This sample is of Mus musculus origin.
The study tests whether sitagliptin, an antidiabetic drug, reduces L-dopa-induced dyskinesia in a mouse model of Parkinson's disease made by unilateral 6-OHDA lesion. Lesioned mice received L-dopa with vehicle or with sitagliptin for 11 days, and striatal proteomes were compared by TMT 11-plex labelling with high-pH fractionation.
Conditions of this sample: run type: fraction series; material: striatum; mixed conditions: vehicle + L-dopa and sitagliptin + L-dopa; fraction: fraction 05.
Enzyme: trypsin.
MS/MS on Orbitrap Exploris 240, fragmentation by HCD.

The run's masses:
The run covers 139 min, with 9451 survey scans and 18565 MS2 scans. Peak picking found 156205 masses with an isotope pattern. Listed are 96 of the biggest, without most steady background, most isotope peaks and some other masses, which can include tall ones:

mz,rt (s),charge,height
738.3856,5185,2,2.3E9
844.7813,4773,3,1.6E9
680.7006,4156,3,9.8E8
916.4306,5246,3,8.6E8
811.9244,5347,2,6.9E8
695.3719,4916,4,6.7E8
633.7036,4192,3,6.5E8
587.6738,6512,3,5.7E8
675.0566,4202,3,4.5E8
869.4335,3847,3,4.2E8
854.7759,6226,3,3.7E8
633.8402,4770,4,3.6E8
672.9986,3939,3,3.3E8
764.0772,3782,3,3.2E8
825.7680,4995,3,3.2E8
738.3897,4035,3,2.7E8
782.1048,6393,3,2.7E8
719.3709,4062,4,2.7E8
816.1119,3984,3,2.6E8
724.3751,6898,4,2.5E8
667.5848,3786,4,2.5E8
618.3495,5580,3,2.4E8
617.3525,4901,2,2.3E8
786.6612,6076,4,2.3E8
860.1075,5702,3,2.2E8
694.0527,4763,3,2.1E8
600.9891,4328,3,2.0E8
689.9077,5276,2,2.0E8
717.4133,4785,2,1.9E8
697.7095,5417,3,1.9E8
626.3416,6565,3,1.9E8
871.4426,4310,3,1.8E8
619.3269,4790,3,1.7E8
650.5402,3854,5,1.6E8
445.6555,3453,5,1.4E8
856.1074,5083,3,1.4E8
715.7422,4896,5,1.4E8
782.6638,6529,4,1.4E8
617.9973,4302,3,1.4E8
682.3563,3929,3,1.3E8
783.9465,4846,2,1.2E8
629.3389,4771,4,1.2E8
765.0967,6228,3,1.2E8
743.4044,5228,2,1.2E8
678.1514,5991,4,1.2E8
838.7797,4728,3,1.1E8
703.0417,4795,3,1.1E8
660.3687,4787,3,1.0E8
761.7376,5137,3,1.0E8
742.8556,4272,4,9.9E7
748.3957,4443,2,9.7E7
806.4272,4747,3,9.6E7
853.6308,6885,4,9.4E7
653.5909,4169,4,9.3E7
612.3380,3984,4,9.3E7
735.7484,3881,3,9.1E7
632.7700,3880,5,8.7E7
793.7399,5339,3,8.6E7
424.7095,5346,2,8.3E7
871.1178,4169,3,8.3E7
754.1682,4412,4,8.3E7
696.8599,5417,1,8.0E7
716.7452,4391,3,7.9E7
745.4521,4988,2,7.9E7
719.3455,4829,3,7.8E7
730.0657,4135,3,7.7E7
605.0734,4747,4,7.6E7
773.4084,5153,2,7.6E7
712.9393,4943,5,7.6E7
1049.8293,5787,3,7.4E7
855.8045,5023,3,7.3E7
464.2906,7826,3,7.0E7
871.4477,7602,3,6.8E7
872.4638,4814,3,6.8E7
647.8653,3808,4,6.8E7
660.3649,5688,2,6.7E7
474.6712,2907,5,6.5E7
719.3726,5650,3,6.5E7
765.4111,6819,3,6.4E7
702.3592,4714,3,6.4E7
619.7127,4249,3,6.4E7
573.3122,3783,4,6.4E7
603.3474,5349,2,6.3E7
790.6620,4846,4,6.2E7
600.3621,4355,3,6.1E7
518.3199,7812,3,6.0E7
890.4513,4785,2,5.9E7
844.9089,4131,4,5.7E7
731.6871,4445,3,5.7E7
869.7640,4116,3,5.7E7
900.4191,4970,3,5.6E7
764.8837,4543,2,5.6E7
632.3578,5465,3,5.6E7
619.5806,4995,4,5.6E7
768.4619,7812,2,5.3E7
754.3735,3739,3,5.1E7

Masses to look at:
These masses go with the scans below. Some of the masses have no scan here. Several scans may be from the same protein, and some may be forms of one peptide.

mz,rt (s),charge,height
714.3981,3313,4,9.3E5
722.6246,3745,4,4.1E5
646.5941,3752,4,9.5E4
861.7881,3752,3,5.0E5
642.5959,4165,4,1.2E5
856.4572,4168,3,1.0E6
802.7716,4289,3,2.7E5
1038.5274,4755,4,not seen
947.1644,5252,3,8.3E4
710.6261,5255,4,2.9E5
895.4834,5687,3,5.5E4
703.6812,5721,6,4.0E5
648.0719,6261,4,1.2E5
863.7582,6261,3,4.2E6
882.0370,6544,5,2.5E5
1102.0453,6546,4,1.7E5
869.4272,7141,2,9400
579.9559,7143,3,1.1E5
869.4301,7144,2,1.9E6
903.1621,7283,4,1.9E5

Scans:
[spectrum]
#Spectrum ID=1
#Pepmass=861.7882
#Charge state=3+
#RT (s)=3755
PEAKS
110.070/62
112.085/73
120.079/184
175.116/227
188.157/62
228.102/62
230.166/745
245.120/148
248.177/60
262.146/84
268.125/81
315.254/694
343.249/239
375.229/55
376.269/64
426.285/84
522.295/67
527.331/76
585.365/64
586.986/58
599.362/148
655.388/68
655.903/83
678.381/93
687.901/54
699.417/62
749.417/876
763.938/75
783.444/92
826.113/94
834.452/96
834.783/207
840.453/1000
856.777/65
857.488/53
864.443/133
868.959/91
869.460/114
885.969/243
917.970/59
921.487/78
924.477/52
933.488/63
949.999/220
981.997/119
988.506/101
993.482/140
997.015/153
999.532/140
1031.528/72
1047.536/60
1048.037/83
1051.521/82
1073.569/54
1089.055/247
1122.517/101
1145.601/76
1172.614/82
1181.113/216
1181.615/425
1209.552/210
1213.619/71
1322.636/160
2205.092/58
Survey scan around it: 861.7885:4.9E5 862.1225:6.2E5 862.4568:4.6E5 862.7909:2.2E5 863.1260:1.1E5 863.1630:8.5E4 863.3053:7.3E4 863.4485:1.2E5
Explained peaks:
Imm-R-NH3 112.085
Imm-F 120.079
y1 175.116
cleaved tag 230.166
y2-NH3 245.120
y2 262.146
a1 315.254
b1 343.249
y3 375.229
b2-CH4SO 426.285
y4 522.295
b3-CH4SO 527.331
b4-CH4SO 655.388
y6 678.381
b8^2 687.901
y7 749.417
b5-CH4SO 783.444
y13^2 840.453
y8 864.443
y14^2 868.959
y14^2 isotope 869.460
b12^2 917.970
y15-NH3^2 924.477
b14^2 981.997
y16-NH3^2 988.506
y9 993.482
y16^2 997.015
b15^2 1031.528
y17^2 1047.536
y17^2 isotope 1048.037
y10 1122.517
y11 1209.552
y12 1322.636
Best hit: [TMT6plex]-IM[Oxidation]TQQGK[TMT6plex]LSEEDAGVFISR (99%)
From: Nitric oxide synthase 1 (Nos1, Q9Z0J4)

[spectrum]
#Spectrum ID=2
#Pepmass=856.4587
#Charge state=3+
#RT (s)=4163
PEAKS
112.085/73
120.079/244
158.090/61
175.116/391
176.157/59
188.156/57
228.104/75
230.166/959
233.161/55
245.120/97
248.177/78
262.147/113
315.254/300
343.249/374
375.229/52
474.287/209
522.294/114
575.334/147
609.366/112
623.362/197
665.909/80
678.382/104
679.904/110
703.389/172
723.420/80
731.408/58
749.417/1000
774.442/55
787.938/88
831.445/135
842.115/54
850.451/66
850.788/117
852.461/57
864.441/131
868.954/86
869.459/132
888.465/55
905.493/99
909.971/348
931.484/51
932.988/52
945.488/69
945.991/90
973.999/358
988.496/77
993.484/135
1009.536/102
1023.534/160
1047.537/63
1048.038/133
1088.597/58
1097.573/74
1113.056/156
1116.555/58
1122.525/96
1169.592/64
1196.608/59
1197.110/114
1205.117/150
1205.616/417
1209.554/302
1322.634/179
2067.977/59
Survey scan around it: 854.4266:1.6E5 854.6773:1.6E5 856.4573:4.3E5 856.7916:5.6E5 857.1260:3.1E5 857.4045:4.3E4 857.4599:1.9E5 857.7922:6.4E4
Against scan 1, this peptide measures about 15.99 Da lighter. Shared peaks include that scan's y7, y8, y9, y10, y11, y12, y14^2 and y17^2. Moved by the same mass, divided by the ion's charge: that scan's b8^2 to 679.904, b12^2 to 909.971, b14^2 to 973.999, b15^2 to 1023.534.
Explained peaks:
Imm-R-NH3 112.085
Imm-F 120.079
y1-NH3 158.090
y1 175.116
cleaved tag 230.166
y2-NH3 245.120
y2 262.147
a1 315.254
b1 343.249
y3 375.229
b2 474.287
y4 522.294
b3 575.334
b7^2 623.362
y6 678.382
b8^2 679.904
b4 703.389
b9^2 723.420
y7-H2O 731.408
y7 749.417
b10^2 787.938
b5 831.445
p-H2O^3 850.451
p-H2O^3 isotope 850.788
b11^2 852.461
y8 864.441
y14^2 868.954
y14^2 isotope 869.459
b6 888.465
b12^2 909.971
y15^2 932.988
b13^2 945.488
b13^2 isotope 945.991
b14^2 973.999
y16-NH3^2 988.496
y9 993.484
b15^2 1023.534
y17^2 1047.537
y17^2 isotope 1048.038
y18^2 1113.056
y10 1122.525
y11 1209.554
y12 1322.634
Best hit: [TMT6plex]-IMTQQGK[TMT6plex]LSEEDAGVFISR (99%)
From: Nitric oxide synthase 1 (Nos1, Q9Z0J4)

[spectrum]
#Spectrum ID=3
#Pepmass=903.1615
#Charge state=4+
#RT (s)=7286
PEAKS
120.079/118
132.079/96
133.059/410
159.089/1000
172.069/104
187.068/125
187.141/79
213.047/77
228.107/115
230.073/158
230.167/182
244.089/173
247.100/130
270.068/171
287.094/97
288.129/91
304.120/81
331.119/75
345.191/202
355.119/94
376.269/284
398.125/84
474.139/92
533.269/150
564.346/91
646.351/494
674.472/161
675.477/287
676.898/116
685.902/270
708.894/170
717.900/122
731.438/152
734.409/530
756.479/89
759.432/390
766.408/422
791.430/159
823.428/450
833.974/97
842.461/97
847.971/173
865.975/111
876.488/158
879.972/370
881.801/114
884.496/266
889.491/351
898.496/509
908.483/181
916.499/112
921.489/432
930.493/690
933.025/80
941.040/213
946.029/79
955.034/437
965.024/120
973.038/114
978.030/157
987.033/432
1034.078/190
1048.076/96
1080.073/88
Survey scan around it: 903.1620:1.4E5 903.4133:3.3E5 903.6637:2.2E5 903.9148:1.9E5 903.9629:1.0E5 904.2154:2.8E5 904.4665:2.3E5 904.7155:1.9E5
Explained peaks:
y1 133.059
Imm-W 159.089
int. GN 172.069
int. GE 187.068
y2-NH3 230.073
cleaved tag 230.167
int. DQ 244.089
y2 247.100
y3-NH3 287.094
int. WT 288.129
y3 304.120
int. SDQ 331.119
b1 345.191
int. QDDD 474.139
b3 533.269
b4 646.351
b10^2 708.894
a5 731.438
b5 759.432
b11^2 766.408
b12^2 823.428
b13^2 879.972
b14-H2O^2 921.489
b14^2 930.493
b15-H2O^2 978.030
b15^2 987.033
b16^2 1080.073
Best hit: [TMT6plex]-DSTLIM[Oxidation]QLLRDNLTLWTSDQQDDDGGEGNN (90%)
From: 14-3-3 protein gamma (Ywhag, P61982)

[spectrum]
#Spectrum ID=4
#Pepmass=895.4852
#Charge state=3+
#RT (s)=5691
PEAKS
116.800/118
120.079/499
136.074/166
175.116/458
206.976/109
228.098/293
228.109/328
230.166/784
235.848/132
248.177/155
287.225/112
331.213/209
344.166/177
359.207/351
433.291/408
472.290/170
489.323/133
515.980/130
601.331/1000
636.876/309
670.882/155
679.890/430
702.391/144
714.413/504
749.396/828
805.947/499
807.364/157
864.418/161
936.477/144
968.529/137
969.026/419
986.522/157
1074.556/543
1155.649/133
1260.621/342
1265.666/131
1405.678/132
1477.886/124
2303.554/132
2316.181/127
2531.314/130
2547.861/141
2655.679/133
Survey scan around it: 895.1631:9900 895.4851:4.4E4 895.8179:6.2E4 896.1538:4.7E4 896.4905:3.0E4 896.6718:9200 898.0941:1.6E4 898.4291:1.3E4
Explained peaks:
Imm-F 120.079
y1 175.116
cleaved tag 230.166
a1 331.213
y2-NH3 344.166
b1 359.207
b2 472.290
b3 601.331
b4 714.413
y5 749.396
b10^2 805.947
y6 864.418
b13^2 968.529
y8 1074.556
y10 1260.621
Best hit: [TMT6plex]-ELELPQK[TMT6plex]QGEPLDQFLWR (90%)
From: Activity-regulated cytoskeleton-associated protein (Arc, Q9WV31)

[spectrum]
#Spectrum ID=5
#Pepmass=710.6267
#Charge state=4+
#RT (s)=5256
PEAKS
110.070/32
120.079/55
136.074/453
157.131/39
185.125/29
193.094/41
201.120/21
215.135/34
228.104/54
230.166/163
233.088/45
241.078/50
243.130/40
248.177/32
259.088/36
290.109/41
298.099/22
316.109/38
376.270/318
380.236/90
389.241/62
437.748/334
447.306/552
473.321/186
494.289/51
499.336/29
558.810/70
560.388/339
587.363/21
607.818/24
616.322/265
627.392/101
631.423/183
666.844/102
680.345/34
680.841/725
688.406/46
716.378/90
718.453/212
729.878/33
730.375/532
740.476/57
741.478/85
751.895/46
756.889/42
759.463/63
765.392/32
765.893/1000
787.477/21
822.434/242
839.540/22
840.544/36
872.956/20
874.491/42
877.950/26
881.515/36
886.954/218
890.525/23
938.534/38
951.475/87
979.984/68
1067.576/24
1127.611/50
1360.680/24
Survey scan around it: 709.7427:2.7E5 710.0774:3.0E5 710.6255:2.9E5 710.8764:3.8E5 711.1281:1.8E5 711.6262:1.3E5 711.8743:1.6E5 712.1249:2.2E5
Explained peaks:
Imm-Y 136.074
int. AL-CO 157.131
int. AL 185.125
int. LE-CO 215.135
cleaved tag 230.166
int. EE-H2O 241.078
int. LE 243.130
int. EE 259.088
int. EEG-H2O 298.099
int. EEG 316.109
y1 376.270
b3^2 380.236
b4^2 437.748
y2 447.306
b5^2 494.289
b6^2 558.810
y3 560.388
b7^2 616.322
y4 631.423
b8^2 680.841
y5 718.453
b9^2 730.375
b10-H2O^2 756.889
b3 759.463
b10^2 765.893
b11^2 822.434
b4 874.491
b12-H2O^2 877.950
y6 881.515
b12^2 886.954
y7 938.534
b13^2 951.475
b14^2 979.984
y8 1067.576
b8 1360.680
Best hit: [TMT6plex]-GK[TMT6plex]DDLEDEVALEEGYSALAK[TMT6plex] (99%)
From: Proenkephalin-B (Pdyn, O35852)

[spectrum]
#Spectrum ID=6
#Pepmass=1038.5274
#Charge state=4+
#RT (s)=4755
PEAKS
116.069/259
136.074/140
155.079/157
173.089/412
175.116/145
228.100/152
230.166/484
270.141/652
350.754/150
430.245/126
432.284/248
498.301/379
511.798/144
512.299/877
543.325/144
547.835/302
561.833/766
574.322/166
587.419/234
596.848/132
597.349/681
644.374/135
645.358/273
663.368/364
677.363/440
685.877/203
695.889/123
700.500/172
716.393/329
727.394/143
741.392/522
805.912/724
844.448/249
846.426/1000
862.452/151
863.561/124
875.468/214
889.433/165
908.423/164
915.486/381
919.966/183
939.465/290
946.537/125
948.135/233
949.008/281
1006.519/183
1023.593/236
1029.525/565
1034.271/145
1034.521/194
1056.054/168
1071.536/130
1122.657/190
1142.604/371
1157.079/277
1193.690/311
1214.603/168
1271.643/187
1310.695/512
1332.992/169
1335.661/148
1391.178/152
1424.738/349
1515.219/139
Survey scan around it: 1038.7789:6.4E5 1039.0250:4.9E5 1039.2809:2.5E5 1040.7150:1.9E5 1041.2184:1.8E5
Explained peaks:
Imm-Y 136.074
y1 175.116
cleaved tag 230.166
b2^2 350.754
b3^2 432.284
b4^2 512.299
b5^2 561.833
y5 574.322
b1 587.419
b6^2 597.349
y6 645.358
b7^2 677.363
b2 700.500
y7 716.393
b8^2 741.392
b9^2 805.912
y8 844.448
b10^2 862.452
b3 863.561
y9 915.486
b11^2 919.966
y16^2 949.008
y17^2 1006.519
b4 1023.593
y10 1029.525
p-NH3^4 1034.271
p-NH3^4 isotope 1034.521
y18^2 1056.054
b5 1122.657
y11 1142.604
y20^2 1157.079
b6 1193.690
y21^2 1214.603
y13 1310.695
y23^2 1335.661
y24-NH3^2 1391.178
y14 1424.738
y26^2 1515.219
Best hit: [TMT6plex]-K[TMT6plex]IYC[Carbamidomethyl]VAC[Carbamidomethyl]QELDSDVDK[TMT6plex]DNPALNAQAALSQAR (99%)
From: Protein ZNRD2 (Znrd2, P56873)

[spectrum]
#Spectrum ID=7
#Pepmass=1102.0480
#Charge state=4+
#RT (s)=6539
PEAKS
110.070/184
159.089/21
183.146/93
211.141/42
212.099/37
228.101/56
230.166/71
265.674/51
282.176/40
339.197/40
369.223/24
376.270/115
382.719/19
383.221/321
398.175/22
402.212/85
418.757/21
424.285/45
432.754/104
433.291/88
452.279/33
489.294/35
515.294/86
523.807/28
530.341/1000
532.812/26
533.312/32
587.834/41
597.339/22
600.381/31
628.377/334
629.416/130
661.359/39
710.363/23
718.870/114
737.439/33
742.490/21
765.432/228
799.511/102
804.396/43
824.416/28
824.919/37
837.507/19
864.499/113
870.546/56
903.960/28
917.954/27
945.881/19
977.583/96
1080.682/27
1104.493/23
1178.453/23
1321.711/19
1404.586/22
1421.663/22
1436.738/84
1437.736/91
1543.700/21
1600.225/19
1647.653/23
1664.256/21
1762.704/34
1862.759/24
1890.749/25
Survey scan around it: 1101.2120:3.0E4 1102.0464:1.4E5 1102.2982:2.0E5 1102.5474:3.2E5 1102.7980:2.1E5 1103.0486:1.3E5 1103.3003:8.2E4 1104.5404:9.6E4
Explained peaks:
Imm-H 110.070
Imm-W 159.089
int. PL-CO 183.146
int. PL 211.141
int. PN 212.099
cleaved tag 230.166
y3^2 265.674
int. PLA 282.176
int. QPL 339.197
y1 376.270
b5^2 383.221
int. PNW 398.175
b2 402.212
b6^2 432.754
y2 433.291
int. PLAGL 452.279
b7^2 489.294
b3 515.294
b8-H2O^2 523.807
y3 530.341
b8^2 532.812
b8^2 isotope 533.312
b9-H2O^2 587.834
a4 600.381
b4 628.377
b10^2 661.359
b11-NH3^2 710.363
b11^2 718.870
a5 737.439
y5 742.490
b5 765.432
y6 799.511
b13^2 824.416
b13^2 isotope 824.919
b6 864.499
y7 870.546
b7 977.583
y9 1080.682
b10 1321.711
b11 1436.738
b11 isotope 1437.736
Best hit: [TMT6plex]-GDILHVISQEDPNWWQAYREGDEDNQPLAGLVPGK[TMT6plex] (99%)
From: Protein PALS1 (Pals1, Q9JLB2)

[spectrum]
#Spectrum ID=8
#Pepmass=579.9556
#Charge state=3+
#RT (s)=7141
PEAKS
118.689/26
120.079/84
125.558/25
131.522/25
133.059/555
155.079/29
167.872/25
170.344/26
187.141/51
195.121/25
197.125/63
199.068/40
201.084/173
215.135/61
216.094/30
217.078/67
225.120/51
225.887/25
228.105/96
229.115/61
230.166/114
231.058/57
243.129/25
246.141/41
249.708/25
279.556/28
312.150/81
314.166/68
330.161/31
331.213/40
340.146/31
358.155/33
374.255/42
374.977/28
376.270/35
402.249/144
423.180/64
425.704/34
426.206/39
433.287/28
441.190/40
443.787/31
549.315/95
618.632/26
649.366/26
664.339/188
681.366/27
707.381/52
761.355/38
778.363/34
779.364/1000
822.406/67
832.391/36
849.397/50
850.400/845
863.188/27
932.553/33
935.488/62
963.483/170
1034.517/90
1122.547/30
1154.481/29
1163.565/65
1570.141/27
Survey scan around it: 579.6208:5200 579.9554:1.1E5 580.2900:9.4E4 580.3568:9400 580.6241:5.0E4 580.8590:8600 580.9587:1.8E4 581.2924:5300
Explained peaks:
Imm-F 120.079
y1 133.059
int. TL-CO 187.141
int. TL-H2O 197.125
int. DT-H2O 199.068
int. AE 201.084
int. TL 215.135
int. DT 217.078
int. EL-H2O 225.120
y2-NH3 229.115
cleaved tag 230.166
int. DD 231.058
int. EL 243.129
y2 246.141
int. IAE 314.166
y3-NH3 330.161
b1 331.213
int. ELD-H2O 340.146
int. ELD 358.155
a2 374.255
b2 402.249
b3 549.315
b4 664.339
b5-H2O 761.355
b5 779.364
a6 822.406
b6-H2O 832.391
b6 850.400
a7 935.488
b7 963.483
b8 1034.517
b9 1163.565
Best hit: [TMT6plex]-TAFDDAIAELDTLN (99%)
From: 14-3-3 protein gamma (Ywhag, P61982)

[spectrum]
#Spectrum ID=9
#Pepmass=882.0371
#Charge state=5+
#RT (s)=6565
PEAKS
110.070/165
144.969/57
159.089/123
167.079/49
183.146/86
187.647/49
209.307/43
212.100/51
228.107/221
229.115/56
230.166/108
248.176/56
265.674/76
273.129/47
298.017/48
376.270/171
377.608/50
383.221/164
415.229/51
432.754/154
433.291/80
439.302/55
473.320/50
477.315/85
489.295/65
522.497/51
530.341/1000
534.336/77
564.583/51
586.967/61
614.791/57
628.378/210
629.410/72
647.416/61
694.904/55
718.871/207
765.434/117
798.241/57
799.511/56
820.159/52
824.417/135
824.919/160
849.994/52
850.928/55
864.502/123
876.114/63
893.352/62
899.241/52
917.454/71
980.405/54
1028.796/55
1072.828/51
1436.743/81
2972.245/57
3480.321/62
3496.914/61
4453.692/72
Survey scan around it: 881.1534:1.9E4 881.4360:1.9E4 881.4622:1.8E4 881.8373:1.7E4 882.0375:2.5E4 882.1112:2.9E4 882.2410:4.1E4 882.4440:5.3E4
Explained peaks:
Imm-H 110.070
Imm-W 159.089
int. PN 212.100
int. DI 229.115
cleaved tag 230.166
y3^2 265.674
y1 376.270
b5^2 383.221
b6^2 432.754
y2 433.291
b7^2 489.295
y3 530.341
b4 628.378
y4 629.410
b11^2 718.871
b5 765.434
y6 799.511
b13^2 824.417
b13^2 isotope 824.919
b6 864.502
b14^2 917.454
b11 1436.743
Best hit: [TMT6plex]-GDILHVISQEDPNWWQAYREGDEDNQPLAGLVPGK[TMT6plex] with an M+1 precursor (45%); [TMT6plex]-GDILHVISQEDPNWWQAYREGDEDN[Deamidated]QPLAGLVPGK[TMT6plex] (30%); [TMT6plex]-GDILHVISQEDPNWWQ[Deamidated]AYREGDEDNQPLAGLVPGK[TMT6plex] (5%); [TMT6plex]-GDILHVISQEDPNWWQAYREGDEDNQ[Deamidated]PLAGLVPGK[TMT6plex] (5%)
Either deamidation, or the instrument picked a heavier isotope.
From: Protein PALS1 (Pals1, Q9JLB2)

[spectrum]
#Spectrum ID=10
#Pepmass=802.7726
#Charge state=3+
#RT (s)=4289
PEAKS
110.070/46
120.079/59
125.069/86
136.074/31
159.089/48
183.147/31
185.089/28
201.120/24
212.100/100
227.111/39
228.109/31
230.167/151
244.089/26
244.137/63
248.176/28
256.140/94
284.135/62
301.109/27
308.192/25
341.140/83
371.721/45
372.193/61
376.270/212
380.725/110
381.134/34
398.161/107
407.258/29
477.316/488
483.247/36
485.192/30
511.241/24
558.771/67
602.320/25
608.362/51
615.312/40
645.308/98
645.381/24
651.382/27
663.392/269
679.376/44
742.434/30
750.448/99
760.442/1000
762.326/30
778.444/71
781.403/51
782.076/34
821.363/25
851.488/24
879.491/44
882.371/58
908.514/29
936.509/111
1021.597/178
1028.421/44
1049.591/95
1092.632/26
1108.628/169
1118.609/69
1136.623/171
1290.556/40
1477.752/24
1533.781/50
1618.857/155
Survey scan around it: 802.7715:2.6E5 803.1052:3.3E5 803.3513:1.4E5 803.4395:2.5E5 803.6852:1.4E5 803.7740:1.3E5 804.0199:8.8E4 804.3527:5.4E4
Explained peaks:
Imm-W 159.089
int. SP 185.089
int. VT 201.120
int. PN 212.100
b2-NH3 227.111
cleaved tag 230.167
int. NE 244.089
b2 244.137
int. PW-CO 256.140
int. PW 284.135
int. NEG 301.109
int. PPL 308.192
int. PNE 341.140
y4-H2O^2 371.721
b3 372.193
y1 376.270
y4^2 380.725
int. PNEG 398.161
int. PPLV 407.258
y2 477.316
int. PNEGI 511.241
y3-H2O 645.381
a6 651.382
y3 663.392
b6 679.376
y4-H2O 742.434
a7 750.448
y4 760.442
b7 778.444
b8 879.491
a9 908.514
b9 936.509
a10 1021.597
b10 1049.591
a11 1108.628
b11-H2O 1118.609
b11 1136.623
b15 1533.781
Best hit: SRQPPLVTGISPNEGIPWTK[TMT6plex] (99%)
From: Exocyst complex component 2 (Exoc2, Q9D4H1)

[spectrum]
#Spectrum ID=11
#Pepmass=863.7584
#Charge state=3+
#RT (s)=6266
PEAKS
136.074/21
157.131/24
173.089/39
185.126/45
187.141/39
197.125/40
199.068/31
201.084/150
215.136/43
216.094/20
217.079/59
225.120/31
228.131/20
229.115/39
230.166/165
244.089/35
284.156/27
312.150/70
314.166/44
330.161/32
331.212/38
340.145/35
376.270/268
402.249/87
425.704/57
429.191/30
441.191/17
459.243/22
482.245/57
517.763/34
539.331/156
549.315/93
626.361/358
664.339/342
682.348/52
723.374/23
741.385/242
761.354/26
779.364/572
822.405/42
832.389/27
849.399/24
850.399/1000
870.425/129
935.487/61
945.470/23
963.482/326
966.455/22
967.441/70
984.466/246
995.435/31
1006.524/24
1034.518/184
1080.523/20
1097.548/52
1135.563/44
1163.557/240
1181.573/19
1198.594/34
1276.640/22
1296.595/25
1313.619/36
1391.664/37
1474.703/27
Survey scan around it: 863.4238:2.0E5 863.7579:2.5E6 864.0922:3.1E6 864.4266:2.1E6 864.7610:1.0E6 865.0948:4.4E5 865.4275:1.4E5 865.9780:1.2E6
Relative to scan 8, the neutral mass is about 851.41 Da heavier. Shared peaks include scan 8's b2, b3, b4, b5, b6, b7, b8 and b9. Moved by the same mass: that scan's y1 to 984.466 (y6 here), y2 to 1097.548 (y7 here).
Explained peaks:
Imm-Y 136.074
int. AI-CO 157.131
int. AE-CO 173.089
int. AI 185.126
int. TL-CO 187.141
int. TL-H2O 197.125
int. DT-H2O 199.068
int. AE 201.084
int. TL 215.136
int. NE-CO 216.094
int. DT 217.079
int. LN 228.131
int. LD 229.115
cleaved tag 230.166
int. NE 244.089
int. LDT-H2O 312.150
int. IAE 314.166
int. LDT 330.161
b1 331.212
y1 376.270
b2 402.249
int. AELD 429.191
y2 539.331
b3 549.315
y3 626.361
b4 664.339
y4-H2O 723.374
y4 741.385
b5-H2O 761.354
b5 779.364
a6 822.405
b6-H2O 832.389
b6 850.399
y5 870.425
a7 935.487
b7-H2O 945.470
b7 963.482
y6-H2O 966.455
y6-NH3 967.441
y6 984.466
a8 1006.524
b8 1034.518
y7-NH3 1080.523
y7 1097.548
a9 1135.563
b9 1163.557
y8-NH3 1181.573
y8 1198.594
b10 1276.640
y9-NH3 1296.595
y9 1313.619
b11 1391.664
b12-H2O 1474.703
Best hit: [TMT6plex]-TAFDDAIAELDTLNEDSYK[TMT6plex] (99%)
From: 14-3-3 protein gamma (Ywhag, P61982)

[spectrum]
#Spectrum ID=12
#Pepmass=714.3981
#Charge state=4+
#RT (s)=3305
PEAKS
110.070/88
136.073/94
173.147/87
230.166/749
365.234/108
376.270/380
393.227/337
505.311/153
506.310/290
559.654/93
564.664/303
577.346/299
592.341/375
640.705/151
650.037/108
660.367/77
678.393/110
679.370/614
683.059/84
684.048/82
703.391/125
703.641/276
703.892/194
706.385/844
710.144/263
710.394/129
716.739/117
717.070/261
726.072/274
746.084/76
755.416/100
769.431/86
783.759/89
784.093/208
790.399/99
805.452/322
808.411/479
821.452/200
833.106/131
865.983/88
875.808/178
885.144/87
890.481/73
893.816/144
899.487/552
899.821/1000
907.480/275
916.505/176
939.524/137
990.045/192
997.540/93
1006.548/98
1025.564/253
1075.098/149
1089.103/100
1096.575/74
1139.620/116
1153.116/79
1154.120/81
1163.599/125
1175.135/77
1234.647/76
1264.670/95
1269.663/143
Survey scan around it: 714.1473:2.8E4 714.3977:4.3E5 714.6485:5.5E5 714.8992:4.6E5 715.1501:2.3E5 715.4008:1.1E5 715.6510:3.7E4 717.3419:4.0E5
Explained peaks:
Imm-Y 136.073
cleaved tag 230.166
a1 365.234
y1 376.270
b1 393.227
y2 505.311
b2 506.310
b11^3 559.654
y11^3 564.664
b3 577.346
y3 592.341
b14^3 650.037
y14^3 660.367
a4 678.393
y4 679.370
b15^3 683.059
y15^3 684.048
b4 706.385
p-NH3^4 710.144
p-NH3^4 isotope 710.394
y16^3 717.070
b16^3 726.072
y18^3 783.759
b18^3 784.093
y5-H2O 790.399
b5 805.452
y5 808.411
y19^3 821.452
b12-NH3^2 865.983
y6 907.480
b13-NH3^2 916.505
y13^2 939.524
y14^2 990.045
y7 1006.548
y15^2 1025.564
y16^2 1075.098
y17^2 1139.620
b9 1163.599
y18^2 1175.135
Best hit: [TMT6plex]-YLAEVATGEK[TMT6plex]RATVVESSEK[TMT6plex] (99%)
From: 14-3-3 protein gamma (Ywhag, P61982)

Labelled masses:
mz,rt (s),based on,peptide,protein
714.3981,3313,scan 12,[TMT6plex]-YLAEVATGEK[TMT6plex]RATVVESSEK[TMT6plex],Ywhag
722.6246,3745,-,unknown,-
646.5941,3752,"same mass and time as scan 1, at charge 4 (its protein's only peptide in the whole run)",[TMT6plex]-IM[Oxidation]TQQGK[TMT6plex]LSEEDAGVFISR,Nos1 (rests on one peptide)
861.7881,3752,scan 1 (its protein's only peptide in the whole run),[TMT6plex]-IM[Oxidation]TQQGK[TMT6plex]LSEEDAGVFISR,Nos1 (rests on one peptide)
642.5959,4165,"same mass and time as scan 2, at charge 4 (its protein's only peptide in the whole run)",[TMT6plex]-IMTQQGK[TMT6plex]LSEEDAGVFISR,Nos1 (rests on one peptide)
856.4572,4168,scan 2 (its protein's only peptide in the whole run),[TMT6plex]-IMTQQGK[TMT6plex]LSEEDAGVFISR,Nos1 (rests on one peptide)
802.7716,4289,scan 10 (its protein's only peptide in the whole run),SRQPPLVTGISPNEGIPWTK[TMT6plex],Exoc2 (rests on one peptide)
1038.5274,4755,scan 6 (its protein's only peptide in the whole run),[TMT6plex]-K[TMT6plex]IYC[Carbamidomethyl]VAC[Carbamidomethyl]QELDSDVDK[TMT6plex]DNPALNAQAALSQAR,Znrd2 (rests on one peptide)
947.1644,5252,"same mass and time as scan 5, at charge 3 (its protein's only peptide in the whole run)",[TMT6plex]-GK[TMT6plex]DDLEDEVALEEGYSALAK[TMT6plex],Pdyn (rests on one peptide)
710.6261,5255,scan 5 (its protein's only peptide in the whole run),[TMT6plex]-GK[TMT6plex]DDLEDEVALEEGYSALAK[TMT6plex],Pdyn (rests on one peptide)
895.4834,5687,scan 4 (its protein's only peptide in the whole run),[TMT6plex]-ELELPQK[TMT6plex]QGEPLDQFLWR,Arc (rests on one peptide)
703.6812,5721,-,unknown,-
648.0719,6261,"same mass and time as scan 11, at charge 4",[TMT6plex]-TAFDDAIAELDTLNEDSYK[TMT6plex],Ywhag
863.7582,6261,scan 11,[TMT6plex]-TAFDDAIAELDTLNEDSYK[TMT6plex],Ywhag
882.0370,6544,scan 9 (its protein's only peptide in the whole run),[TMT6plex]-GDILHVISQEDPNWWQAYREGDEDNQPLAGLVPGK[TMT6plex] with an M+1 precursor (uncertain),Pals1 (rests on one peptide)
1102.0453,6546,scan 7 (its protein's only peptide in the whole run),[TMT6plex]-GDILHVISQEDPNWWQAYREGDEDNQPLAGLVPGK[TMT6plex],Pals1 (rests on one peptide)
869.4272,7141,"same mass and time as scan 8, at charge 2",[TMT6plex]-TAFDDAIAELDTLN,Ywhag
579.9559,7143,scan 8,[TMT6plex]-TAFDDAIAELDTLN,Ywhag
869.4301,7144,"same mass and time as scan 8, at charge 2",[TMT6plex]-TAFDDAIAELDTLN,Ywhag
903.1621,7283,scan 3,[TMT6plex]-DSTLIM[Oxidation]QLLRDNLTLWTSDQQDDDGGEGNN,Ywhag

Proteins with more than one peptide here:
- Scans 3, 8, 11 and 12: 4 peptides of 14-3-3 protein gamma (Ywhag, P61982). These scans cover residues 133-152 and 199-247 of its 247 residues.